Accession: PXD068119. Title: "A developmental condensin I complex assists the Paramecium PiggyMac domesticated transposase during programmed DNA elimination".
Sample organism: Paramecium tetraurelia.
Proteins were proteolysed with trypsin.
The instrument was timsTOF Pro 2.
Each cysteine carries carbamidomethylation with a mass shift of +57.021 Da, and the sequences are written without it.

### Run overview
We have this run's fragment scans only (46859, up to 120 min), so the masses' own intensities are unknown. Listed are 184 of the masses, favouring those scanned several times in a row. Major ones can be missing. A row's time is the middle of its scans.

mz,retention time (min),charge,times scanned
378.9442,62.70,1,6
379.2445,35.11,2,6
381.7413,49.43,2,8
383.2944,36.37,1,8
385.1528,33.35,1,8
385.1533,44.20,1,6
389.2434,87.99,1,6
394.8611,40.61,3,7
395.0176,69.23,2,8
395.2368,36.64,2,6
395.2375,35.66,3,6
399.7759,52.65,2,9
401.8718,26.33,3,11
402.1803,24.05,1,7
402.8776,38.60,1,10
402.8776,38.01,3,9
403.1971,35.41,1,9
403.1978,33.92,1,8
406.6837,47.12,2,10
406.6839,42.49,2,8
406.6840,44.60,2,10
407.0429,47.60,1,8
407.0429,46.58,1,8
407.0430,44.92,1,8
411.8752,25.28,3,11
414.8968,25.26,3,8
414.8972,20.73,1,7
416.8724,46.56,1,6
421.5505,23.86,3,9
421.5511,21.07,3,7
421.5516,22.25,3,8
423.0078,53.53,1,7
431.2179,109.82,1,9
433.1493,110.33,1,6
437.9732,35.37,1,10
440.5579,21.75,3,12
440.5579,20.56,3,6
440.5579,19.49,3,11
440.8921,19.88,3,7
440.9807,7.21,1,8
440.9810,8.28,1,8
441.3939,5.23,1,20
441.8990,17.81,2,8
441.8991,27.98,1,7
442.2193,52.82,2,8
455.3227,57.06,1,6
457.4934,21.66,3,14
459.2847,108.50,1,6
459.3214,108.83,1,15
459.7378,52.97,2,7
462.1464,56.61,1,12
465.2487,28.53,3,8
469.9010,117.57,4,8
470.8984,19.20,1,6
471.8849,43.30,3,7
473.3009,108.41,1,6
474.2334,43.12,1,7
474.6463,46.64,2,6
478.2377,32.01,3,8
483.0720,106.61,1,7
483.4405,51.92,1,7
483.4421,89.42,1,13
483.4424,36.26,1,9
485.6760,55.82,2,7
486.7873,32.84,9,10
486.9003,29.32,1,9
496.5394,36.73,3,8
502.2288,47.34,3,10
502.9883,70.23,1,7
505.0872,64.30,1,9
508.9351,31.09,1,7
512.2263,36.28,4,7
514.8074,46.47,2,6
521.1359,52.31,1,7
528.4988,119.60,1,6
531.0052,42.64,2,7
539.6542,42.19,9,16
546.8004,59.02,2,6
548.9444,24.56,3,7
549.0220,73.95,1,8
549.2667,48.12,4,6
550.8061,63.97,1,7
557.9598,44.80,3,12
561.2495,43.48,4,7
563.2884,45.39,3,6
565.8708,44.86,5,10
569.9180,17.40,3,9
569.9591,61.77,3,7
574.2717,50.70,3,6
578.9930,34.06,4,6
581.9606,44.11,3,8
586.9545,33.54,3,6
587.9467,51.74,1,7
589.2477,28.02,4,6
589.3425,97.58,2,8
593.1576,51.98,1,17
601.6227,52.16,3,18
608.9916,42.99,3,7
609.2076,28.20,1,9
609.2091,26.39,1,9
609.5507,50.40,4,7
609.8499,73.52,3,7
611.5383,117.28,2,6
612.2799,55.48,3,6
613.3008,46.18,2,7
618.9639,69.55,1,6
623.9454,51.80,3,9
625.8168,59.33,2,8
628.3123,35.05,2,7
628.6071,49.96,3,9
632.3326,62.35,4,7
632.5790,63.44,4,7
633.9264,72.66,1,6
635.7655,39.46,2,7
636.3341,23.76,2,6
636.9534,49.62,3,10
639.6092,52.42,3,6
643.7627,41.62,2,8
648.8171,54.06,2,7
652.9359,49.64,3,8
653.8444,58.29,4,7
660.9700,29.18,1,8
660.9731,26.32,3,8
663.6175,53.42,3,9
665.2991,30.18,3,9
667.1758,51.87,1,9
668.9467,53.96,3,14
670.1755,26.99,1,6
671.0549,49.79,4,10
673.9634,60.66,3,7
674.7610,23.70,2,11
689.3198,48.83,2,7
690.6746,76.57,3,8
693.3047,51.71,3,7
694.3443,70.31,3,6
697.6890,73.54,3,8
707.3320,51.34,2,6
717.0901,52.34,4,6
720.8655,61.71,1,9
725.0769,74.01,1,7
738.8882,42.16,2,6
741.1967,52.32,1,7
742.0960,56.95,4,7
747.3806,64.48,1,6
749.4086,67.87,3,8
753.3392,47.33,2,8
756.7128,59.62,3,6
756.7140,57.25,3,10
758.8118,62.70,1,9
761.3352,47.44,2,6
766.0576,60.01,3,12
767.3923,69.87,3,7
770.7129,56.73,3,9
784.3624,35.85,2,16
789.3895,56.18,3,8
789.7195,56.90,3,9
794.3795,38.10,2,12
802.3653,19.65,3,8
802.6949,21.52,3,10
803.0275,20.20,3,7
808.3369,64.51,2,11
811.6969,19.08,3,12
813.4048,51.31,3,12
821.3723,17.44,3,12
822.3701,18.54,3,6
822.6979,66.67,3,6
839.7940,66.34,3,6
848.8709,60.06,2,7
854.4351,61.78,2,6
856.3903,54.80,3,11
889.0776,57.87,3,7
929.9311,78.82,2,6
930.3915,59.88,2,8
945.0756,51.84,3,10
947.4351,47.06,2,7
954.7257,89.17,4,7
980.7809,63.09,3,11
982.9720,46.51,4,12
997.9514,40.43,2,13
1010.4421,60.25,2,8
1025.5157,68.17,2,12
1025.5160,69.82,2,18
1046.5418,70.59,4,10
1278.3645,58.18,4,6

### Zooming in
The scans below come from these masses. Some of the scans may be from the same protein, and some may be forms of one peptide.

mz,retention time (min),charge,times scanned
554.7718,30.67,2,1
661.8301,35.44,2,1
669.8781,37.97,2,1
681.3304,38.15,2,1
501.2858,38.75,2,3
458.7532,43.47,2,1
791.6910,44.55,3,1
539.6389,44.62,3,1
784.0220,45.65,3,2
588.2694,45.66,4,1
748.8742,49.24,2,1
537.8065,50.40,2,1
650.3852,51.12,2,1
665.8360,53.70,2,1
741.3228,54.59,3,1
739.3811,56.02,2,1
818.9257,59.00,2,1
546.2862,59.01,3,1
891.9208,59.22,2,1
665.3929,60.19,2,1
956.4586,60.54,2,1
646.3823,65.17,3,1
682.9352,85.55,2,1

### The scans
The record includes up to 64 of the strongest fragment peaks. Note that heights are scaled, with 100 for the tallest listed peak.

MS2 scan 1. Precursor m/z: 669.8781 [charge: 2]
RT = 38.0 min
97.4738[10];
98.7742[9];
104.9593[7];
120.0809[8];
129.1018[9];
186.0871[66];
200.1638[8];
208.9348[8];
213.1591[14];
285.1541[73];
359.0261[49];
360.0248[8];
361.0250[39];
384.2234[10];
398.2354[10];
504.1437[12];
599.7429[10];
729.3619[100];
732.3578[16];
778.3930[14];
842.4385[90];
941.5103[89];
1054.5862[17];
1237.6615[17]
Ranking:
  GQVIVIGATNRPN [highly likely]
Identified fragments:
729.3619  y7
842.4385  y8
941.5103  y9
285.1541  b3
186.0871  b2
1054.5862  y10
213.1591  VI internal
398.2354  b4

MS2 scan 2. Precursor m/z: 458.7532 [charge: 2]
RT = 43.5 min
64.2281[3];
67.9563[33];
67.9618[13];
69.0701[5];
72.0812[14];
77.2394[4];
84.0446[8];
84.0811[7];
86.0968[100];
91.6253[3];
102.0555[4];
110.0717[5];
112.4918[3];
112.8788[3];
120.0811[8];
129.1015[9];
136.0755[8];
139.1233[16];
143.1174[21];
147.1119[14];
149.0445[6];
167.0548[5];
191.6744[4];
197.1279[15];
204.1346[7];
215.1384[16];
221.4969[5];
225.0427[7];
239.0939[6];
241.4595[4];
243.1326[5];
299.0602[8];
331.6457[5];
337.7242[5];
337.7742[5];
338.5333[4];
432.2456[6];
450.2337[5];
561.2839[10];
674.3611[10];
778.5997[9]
Ranking:
  EILEDLGK [almost certain]
Identified fragments:
86.0968  Imm-L/I
215.1384  a2
147.1119  y1
674.3611  y6
561.2839  y5
129.1015  y1-H2O
84.0446  Imm-E-H2O
204.1346  y2
84.0811  Imm-K-NH3
432.2456  y4
450.2337  parent-NH3++
243.1326  b2
102.0555  a1

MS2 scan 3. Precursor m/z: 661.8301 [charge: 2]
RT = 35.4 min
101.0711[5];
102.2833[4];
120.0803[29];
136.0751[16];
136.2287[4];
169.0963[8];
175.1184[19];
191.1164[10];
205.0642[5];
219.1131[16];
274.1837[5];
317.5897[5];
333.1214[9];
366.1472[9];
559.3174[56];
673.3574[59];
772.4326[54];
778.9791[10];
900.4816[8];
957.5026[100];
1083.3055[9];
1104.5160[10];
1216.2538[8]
Ranking:
  FAM(ox)GQVNPSSLR [almost certain]
Identified fragments:
957.5026  y9
673.3574  y6
559.3174  y5
772.4326  y7
120.0803  Imm-F
175.1184  y1
219.1131  b2
191.1164  a2
366.1472  b3
333.1214  M(ox)GQ internal
900.4816  y8
205.0642  M(ox)G internal
101.0711  Imm-Q

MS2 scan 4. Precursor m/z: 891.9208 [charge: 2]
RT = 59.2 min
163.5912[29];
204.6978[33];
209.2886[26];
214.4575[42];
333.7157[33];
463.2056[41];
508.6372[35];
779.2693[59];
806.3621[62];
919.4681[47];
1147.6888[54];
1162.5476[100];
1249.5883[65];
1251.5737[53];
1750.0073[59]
Ranking:
  ITDGFSGADITEICQR [highly likely]
Identified fragments:
1162.5476  y10
1249.5883  y11
919.4681  y7
463.2056  y3

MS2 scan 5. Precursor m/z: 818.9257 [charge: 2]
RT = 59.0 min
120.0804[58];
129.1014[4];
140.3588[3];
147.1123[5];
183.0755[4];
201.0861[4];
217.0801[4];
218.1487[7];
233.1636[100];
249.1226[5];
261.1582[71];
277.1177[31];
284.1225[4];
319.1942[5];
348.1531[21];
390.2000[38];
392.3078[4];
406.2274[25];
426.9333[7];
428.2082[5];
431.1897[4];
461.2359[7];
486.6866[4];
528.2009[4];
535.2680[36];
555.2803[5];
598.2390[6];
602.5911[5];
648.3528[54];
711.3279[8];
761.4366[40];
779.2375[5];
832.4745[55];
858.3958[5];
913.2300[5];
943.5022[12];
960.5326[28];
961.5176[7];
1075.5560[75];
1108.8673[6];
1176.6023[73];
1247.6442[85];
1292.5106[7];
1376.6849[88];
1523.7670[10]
Ranking:
  IFEATDQALLESTAK [almost certain]
Identified fragments:
233.1636  a2
1376.6849  y13
1247.6442  y12
1075.5560  y10
1176.6023  y11
261.1582  b2
120.0804  Imm-F
832.4745  y8
648.3528  y6
761.4366  y7
390.2000  b3
535.2680  y5
277.1177  FE internal
960.5326  y9
406.2274  y4
348.1531  FEA internal
943.5022  y9-NH3
1523.7670  y14
461.2359  b4
218.1487  y2
858.3958  b8-H2O
147.1123  y1
319.1942  y3
428.2082  DQAL internal
249.1226  FE-CO internal
129.1014  y1-H2O
201.0861  EA internal
183.0755  EA-H2O internal
217.0801  TD internal

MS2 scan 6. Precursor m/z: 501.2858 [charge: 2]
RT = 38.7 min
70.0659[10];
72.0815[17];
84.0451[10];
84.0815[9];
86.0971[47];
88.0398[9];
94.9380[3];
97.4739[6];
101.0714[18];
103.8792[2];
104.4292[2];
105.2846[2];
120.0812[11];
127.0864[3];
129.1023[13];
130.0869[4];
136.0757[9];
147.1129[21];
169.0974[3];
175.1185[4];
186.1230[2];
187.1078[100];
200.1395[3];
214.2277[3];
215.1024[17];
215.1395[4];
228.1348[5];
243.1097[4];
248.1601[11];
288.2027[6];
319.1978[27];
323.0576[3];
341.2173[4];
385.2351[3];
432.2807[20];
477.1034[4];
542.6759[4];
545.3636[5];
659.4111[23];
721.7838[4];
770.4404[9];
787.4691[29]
Ranking:
  DVQNIIATK [almost certain]
Identified fragments:
187.1078  a2
86.0971  Imm-L/I
787.4691  y7
319.1978  y3
659.4111  y6
147.1129  y1
432.2807  y4
101.0714  Imm-Q
215.1024  b2
72.0815  Imm-V
129.1023  y1-H2O
248.1601  y2
84.0451  Imm-Q-NH3
84.0815  Imm-K-NH3
88.0398  a1
770.4404  y7-NH3
545.3636  y5
228.1348  VQ internal
341.2173  NII internal
243.1097  QN internal
130.0869  y1-NH3
200.1395  VQ-CO internal
385.2351  y7-H2O++

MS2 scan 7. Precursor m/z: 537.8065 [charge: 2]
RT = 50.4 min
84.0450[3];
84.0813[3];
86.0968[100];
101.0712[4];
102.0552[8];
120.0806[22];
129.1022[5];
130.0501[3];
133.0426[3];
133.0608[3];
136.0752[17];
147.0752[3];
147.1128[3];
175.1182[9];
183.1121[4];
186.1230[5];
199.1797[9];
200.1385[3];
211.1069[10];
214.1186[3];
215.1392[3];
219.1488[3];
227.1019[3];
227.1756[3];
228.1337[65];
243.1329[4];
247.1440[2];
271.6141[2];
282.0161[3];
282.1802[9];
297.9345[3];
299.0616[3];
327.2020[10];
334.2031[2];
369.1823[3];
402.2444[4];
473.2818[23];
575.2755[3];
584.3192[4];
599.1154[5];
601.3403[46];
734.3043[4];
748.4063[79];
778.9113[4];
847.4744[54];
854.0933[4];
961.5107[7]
Ranking:
  LNVFQANLR [almost certain]
Identified fragments:
86.0968  Imm-L/I
748.4063  y6
228.1337  b2
847.4744  y7
601.3403  y5
473.2818  y4
120.0806  Imm-F
327.2020  b3
211.1069  b2-NH3
175.1182  y1
961.5107  y8
186.1230  NV-CO internal
584.3192  b5-H2O
101.0712  Imm-Q
402.2444  y3
214.1186  NV internal
84.0450  Imm-Q-NH3
200.1385  a2
219.1488  VF-CO internal
247.1440  VF internal

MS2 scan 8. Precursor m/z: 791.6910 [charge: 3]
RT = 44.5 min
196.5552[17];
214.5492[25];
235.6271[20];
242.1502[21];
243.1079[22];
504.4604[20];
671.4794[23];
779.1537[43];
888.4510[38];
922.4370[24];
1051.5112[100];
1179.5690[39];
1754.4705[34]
Ranking:
  NQQCQEYELQYQQNTIER as its M+1 isotope [about even]
Identified fragments:
1051.5112  y8
1179.5690  y9
888.4510  y7
243.1079  b2
242.1502  LQ internal

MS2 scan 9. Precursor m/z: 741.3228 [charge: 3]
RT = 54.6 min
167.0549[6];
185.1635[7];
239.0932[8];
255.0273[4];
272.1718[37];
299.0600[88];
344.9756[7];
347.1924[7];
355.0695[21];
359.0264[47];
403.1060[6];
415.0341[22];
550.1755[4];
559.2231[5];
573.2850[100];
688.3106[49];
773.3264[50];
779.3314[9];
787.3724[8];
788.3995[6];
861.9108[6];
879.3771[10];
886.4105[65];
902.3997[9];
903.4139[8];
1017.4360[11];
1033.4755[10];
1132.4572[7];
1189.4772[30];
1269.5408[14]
Ranking:
  KAEDDVDLFGDDDVDPEAEK [almost certain]
Identified fragments:
573.2850  y5
886.4105  b8
773.3264  b7
688.3106  y6
1189.4772  y11
1017.4360  y9
1033.4755  b9
902.3997  y8
787.3724  y7
347.1924  y3
1132.4572  y10
403.1060  GDDD internal

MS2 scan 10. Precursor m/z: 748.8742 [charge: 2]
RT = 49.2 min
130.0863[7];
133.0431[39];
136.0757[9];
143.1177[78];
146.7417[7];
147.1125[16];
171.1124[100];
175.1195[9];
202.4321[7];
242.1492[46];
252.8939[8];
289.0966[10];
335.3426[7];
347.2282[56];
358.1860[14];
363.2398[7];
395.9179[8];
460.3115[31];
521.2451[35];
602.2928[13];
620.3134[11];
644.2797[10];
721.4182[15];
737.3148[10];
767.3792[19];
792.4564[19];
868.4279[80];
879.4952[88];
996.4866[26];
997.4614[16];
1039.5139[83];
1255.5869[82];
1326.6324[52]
Ranking:
  AVASECSANFISIK [almost certain]
Identified fragments:
171.1124  b2
879.4952  y8
1039.5139  y9
1255.5869  y11
143.1177  a2
347.2282  y3
1326.6324  y12
242.1492  b3
133.0431  Imm-C(cam)
460.3115  y4
792.4564  y7
147.1125  y1
721.4182  y6
130.0863  y1-NH3

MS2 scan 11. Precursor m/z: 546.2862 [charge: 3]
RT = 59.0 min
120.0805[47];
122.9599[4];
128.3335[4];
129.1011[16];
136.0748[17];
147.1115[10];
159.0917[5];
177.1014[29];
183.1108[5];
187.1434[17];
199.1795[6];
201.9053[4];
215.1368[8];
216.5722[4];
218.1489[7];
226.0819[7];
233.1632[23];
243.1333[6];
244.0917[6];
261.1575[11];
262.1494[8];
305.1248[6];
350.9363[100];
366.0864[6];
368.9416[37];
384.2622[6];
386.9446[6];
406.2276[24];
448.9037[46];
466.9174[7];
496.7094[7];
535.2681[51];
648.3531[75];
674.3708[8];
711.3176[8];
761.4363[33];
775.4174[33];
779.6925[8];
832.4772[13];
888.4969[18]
The same neutral mass as scan 5, in a different charge state and at about the same time. The peaks in common include scan 5's b2, y1, y2, y4, y5, y6, y7 and y8.
Ranking:
  IFEATDQALLESTAK [almost certain]
Identified fragments:
648.3531  y6
535.2681  y5
120.0805  Imm-F
761.4363  y7
406.2276  y4
233.1632  a2
129.1011  y1-H2O
832.4772  y8
261.1575  b2
147.1115  y1
215.1368  LE-CO internal
218.1489  y2
243.1333  LE internal
244.0917  DQ internal

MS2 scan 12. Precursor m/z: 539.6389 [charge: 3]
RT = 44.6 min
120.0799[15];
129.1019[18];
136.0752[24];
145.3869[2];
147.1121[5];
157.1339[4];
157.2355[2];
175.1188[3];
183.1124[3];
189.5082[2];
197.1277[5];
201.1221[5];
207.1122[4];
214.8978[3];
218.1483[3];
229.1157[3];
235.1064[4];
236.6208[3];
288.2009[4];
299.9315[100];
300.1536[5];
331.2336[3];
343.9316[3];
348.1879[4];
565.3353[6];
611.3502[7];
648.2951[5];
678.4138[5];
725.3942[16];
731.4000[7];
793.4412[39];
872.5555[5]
Ranking:
  KTPVANNVDLAYLAK [almost certain]
Identified fragments:
793.4412  y7
136.0752  Imm-Y
129.1019  y1-H2O
725.3942  b7
611.3502  b6
565.3353  y5
147.1121  y1
300.1536  DLA internal
678.4138  y6
201.1221  y2-NH3
348.1879  LAY internal
331.2336  y3
218.1483  y2

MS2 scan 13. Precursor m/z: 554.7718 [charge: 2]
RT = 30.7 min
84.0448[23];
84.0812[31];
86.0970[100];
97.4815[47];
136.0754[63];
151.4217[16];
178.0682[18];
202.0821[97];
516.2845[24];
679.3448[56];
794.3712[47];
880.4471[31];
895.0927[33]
Ranking:
  SNIDYLNNR [almost certain]
Identified fragments:
86.0970  Imm-L/I
202.0821  b2
136.0754  Imm-Y
679.3448  y5
794.3712  y6
516.2845  y4

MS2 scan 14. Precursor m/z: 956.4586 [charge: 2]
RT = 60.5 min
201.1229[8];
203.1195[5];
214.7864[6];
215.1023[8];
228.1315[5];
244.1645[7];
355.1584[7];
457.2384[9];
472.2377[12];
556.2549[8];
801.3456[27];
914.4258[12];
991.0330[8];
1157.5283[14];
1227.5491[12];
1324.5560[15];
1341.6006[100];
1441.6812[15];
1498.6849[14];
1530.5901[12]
Ranking:
  VDVTGVNANQINDDYFK [highly likely]
Identified fragments:
1341.6006  y11
801.3456  y6
1324.5560  y11-NH3
914.4258  y7
472.2377  b5
1227.5491  y10
457.2384  y3
215.1023  b2
201.1229  VT internal
228.1315  IN internal

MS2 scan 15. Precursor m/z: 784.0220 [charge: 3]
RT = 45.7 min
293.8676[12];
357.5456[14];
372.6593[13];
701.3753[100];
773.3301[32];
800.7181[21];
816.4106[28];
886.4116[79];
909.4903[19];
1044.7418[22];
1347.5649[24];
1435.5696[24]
Against scan 9, this peptide measures about 128.10 Da heavier. Shared peaks include that scan's b7 and b8. Shifted by that mass: that scan's y5 to 701.3753 (y6 here), y6 to 816.4106 (y7 here).
Ranking:
  KAEDDVDLFGDDDVDPEAEKK [highly likely]
Identified fragments:
701.3753  y6
886.4116  b8
773.3301  b7
816.4106  y7
1435.5696  b13

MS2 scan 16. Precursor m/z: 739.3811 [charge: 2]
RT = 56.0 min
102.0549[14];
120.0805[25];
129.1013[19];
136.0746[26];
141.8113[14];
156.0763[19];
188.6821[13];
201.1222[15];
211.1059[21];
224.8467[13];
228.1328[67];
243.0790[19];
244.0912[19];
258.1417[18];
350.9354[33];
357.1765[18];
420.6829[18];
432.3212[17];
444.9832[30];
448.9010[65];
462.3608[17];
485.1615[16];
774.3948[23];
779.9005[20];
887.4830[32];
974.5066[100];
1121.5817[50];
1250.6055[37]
Ranking:
  INEFSIQELQEK [highly likely]
Identified fragments:
974.5066  y8
228.1328  b2
1121.5817  y9
1250.6055  y10
887.4830  y7
120.0805  Imm-F
774.3948  y6
211.1059  b2-NH3
129.1013  y1-H2O
244.0912  NE internal
357.1765  b3
258.1417  y2-H2O
201.1222  SI internal
102.0549  Imm-E

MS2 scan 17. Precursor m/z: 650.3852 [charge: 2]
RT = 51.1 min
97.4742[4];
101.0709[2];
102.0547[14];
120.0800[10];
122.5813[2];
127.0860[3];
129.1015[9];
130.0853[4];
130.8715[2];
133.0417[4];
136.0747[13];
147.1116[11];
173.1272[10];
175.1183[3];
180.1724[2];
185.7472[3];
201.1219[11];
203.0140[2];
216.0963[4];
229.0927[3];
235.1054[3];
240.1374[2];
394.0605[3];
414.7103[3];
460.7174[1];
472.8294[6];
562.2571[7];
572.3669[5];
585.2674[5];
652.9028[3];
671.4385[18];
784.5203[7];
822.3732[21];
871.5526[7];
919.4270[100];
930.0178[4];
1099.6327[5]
Ranking:
  VTNNSIVVNLVK [almost certain]
Identified fragments:
671.4385  y6
201.1219  b2
147.1116  y1
173.1272  a2
129.1015  y1-H2O
784.5203  y7
871.5526  y8
572.3669  y5
1099.6327  y10
130.0853  y1-NH3

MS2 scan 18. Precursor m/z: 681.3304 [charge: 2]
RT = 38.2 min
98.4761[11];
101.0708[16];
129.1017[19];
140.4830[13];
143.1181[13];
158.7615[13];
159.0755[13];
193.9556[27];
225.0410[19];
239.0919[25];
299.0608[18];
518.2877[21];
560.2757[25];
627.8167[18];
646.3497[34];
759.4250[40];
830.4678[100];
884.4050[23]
Ranking:
  ASDEEALQETIR [highly likely]
Identified fragments:
830.4678  y7
759.4250  y6
646.3497  y5
518.2877  y4
101.0708  Imm-Q
159.0755  b2

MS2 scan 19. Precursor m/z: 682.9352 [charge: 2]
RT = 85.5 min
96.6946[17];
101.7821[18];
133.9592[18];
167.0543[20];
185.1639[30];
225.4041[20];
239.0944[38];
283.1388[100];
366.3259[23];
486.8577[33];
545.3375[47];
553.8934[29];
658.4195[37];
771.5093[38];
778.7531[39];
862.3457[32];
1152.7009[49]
Ranking:
  IVPGQVLILLSGR [highly likely]
Identified fragments:
283.1388  PGQ internal
1152.7009  y11
545.3375  y5
771.5093  y7
658.4195  y6
185.1639  a2

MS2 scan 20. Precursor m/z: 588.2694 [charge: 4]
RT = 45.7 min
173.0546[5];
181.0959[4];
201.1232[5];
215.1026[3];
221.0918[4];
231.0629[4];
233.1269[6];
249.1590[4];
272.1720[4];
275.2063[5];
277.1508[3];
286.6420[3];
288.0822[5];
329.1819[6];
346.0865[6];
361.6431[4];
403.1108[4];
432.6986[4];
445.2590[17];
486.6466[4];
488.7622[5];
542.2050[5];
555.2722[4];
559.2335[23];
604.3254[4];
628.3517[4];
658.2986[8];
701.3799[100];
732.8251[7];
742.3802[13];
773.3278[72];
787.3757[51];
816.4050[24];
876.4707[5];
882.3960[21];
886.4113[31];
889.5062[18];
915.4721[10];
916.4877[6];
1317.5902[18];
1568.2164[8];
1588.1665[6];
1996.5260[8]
The same neutral mass as scan 15, in a different charge state and at about the same time. Recurring here: scan 15's b7, b8, y6 and y7.
Ranking:
  KAEDDVDLFGDDDVDPEAEKK [almost certain]
Identified fragments:
701.3799  y6
773.3278  b7
886.4113  b8
816.4050  y7
559.2335  b5
915.4721  y8
658.2986  b6
732.8251  y13++
346.0865  DDD internal
329.1819  b3
288.0822  GDD internal
542.2050  b5-NH3
275.2063  y2
173.0546  GD internal
555.2722  PEAEK internal
604.3254  y5
403.1108  GDDD internal
215.1026  DV internal

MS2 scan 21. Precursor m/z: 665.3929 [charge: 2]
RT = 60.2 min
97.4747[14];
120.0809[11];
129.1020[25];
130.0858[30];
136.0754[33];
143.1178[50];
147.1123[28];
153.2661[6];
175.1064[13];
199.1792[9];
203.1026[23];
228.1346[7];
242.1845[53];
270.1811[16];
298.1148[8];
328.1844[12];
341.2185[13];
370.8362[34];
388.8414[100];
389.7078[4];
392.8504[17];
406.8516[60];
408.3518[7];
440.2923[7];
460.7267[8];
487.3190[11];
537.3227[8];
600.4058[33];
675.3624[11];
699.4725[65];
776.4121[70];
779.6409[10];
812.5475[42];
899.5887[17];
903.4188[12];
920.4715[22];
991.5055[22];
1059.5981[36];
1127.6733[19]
Ranking:
  TTNNSIVINLIK [almost certain]
Identified fragments:
699.4725  y6
242.1845  y2-H2O
600.4058  y5
130.0858  y1-NH3
147.1123  y1
129.1020  y1-H2O
203.1026  b2
1127.6733  y10
899.5887  y8
175.1064  a2
341.2185  INL internal
487.3190  y4

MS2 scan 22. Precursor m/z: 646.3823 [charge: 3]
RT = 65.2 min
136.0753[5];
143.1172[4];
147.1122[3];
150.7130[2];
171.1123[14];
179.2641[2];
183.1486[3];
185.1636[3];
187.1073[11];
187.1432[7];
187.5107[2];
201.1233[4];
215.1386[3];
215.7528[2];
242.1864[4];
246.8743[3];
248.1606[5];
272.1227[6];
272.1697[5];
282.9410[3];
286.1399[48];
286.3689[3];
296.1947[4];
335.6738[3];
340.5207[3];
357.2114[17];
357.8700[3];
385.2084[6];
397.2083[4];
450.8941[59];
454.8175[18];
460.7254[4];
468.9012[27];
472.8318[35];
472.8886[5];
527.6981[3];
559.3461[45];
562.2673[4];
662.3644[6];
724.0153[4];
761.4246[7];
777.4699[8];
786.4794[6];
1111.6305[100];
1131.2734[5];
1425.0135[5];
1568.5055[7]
Ranking:
  LGDVVTIKPLDQVPTLTK [highly likely]
Identified fragments:
1111.6305  y10
286.1399  b3
559.3461  y5
357.2114  a4
171.1123  b2
187.1432  TI-CO internal
786.4794  y7
385.2084  b4
272.1227  GDV internal
248.1606  y2
242.1864  IK internal
143.1172  a2
201.1233  VT internal
147.1122  y1
215.1386  TI internal

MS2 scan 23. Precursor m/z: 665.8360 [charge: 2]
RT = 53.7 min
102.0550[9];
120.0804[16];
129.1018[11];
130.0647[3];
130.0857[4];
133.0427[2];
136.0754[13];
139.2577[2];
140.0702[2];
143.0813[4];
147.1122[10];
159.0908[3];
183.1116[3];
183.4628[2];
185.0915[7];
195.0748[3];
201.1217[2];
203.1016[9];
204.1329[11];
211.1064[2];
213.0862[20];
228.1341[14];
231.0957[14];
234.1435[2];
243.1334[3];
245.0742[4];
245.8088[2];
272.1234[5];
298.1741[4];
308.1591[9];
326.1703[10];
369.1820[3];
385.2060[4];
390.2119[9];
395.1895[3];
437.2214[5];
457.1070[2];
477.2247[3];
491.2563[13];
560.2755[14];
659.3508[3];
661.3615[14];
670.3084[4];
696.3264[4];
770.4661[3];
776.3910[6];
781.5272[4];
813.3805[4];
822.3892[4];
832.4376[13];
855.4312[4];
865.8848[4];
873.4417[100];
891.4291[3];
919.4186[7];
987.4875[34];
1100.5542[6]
Ranking:
  ETINPDGLTWGK [almost certain]
Identified fragments:
873.4417  y8
987.4875  y9
213.0862  b2-H2O
661.3615  y6
231.0957  b2
228.1341  IN internal
491.2563  y4
129.1018  y1-H2O
204.1329  y2
147.1122  y1
326.1703  b3-H2O
102.0550  a1
390.2119  y3
203.1016  a2
776.3910  y7
1100.5542  y10
437.2214  y8++
822.3892  b8-H2O
855.4312  y8-H2O
670.3084  b6
130.0857  y1-NH3
159.0908  Imm-W

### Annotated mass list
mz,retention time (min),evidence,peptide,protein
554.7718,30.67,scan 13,SNIDYLNNR,Calcyclin-binding protein (A0D2K3)
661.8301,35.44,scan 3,FAM(ox)GQVNPSSLR,Uncharacterized protein (A0E0B8)
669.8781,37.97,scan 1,GQVIVIGATNRPN,Uncharacterized protein (A0E0B8)
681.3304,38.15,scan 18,ASDEEALQETIR,Trichocyst matrix protein (A0E0A5)
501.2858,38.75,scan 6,DVQNIIATK,Trichocyst matrix protein (A0E0A5)
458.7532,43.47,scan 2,EILEDLGK,Myb-like domain-containing protein (A0D8A3)
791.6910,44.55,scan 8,NQQCQEYELQYQQNTIER as its M+1 isotope (uncertain),"Trichocyst matrix protein (A0E0A5), if the peptide is right"
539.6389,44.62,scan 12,KTPVANNVDLAYLAK,Uncharacterized protein (A0E0B8)
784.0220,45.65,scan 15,KAEDDVDLFGDDDVDPEAEKK,Translation elongation factor EF1B beta/delta subunit guanine nucleotide exchange domain-containing protein (A0BNC9)
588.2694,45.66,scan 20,KAEDDVDLFGDDDVDPEAEKK,Translation elongation factor EF1B beta/delta subunit guanine nucleotide exchange domain-containing protein (A0BNC9)
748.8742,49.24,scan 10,AVASECSANFISIK,Uncharacterized protein (A0E0B8)
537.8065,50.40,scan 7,LNVFQANLR,Uncharacterized protein (A0E0B8)
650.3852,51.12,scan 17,VTNNSIVVNLVK,a variant or close relative of Calcyclin-binding protein (A0D2K3)
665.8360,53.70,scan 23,ETINPDGLTWGK,Translation elongation factor EF1B beta/delta subunit guanine nucleotide exchange domain-containing protein (A0BNC9)
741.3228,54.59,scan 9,KAEDDVDLFGDDDVDPEAEK,Translation elongation factor EF1B beta/delta subunit guanine nucleotide exchange domain-containing protein (A0BNC9)
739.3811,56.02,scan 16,INEFSIQELQEK,Myb-like domain-containing protein (A0D8A3)
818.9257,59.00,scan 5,IFEATDQALLESTAK,Translation elongation factor EF1B beta/delta subunit guanine nucleotide exchange domain-containing protein (A0BNC9)
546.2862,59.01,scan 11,IFEATDQALLESTAK,Translation elongation factor EF1B beta/delta subunit guanine nucleotide exchange domain-containing protein (A0BNC9)
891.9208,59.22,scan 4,ITDGFSGADITEICQR,Uncharacterized protein (A0E0B8)
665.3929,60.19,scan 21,TTNNSIVINLIK,Calcyclin-binding protein (A0D2K3)
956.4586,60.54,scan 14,VDVTGVNANQINDDYFK,60S ribosomal protein L6 (A0CYT3)
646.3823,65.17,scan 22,LGDVVTIKPLDQVPTLTK,Uncharacterized protein (A0E0B8)
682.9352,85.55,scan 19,IVPGQVLILLSGR,60S ribosomal protein L6 (A0CYT3)

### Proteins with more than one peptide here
- Scans 1, 3, 4, 7, 10, 12 and 22: 7 peptides of Uncharacterized protein (GSPATT00021903001, A0E0B8). These scans cover residues 110-127, 352-364, 467-478, 543-556 and 667-706 of its 818 residues.
- Scans 2 and 16: 2 peptides of Myb-like domain-containing protein (GSPATT00014237001, A0D8A3). These scans cover residues 143-154 and 206-213 of its 255 residues.
- Scans 5, 9, 11, 15, 20 and 23: 4 peptides of Translation elongation factor EF1B beta/delta subunit guanine nucleotide exchange domain-containing protein (GSPATT00030684001, A0BNC9). These scans cover residues 96-116, 149-163 and 167-178 of its 230 residues.
- Scans 6 and 18: 2 peptides of Trichocyst matrix protein (GSPATT00021890001, A0E0A5). These scans cover residues 299-310 and 363-371 of its 385 residues. Scan 8 may belong here too.
- Scans 13, 17 and 21: 3 peptides of Calcyclin-binding protein (GSPATT00012778001, A0D2K3) or of its close relatives.
- Scans 14 and 19: 2 peptides of 60S ribosomal protein L6 (GSPATT00011551001, A0CYT3). These scans cover residues 58-70 and 115-131 of its 208 residues.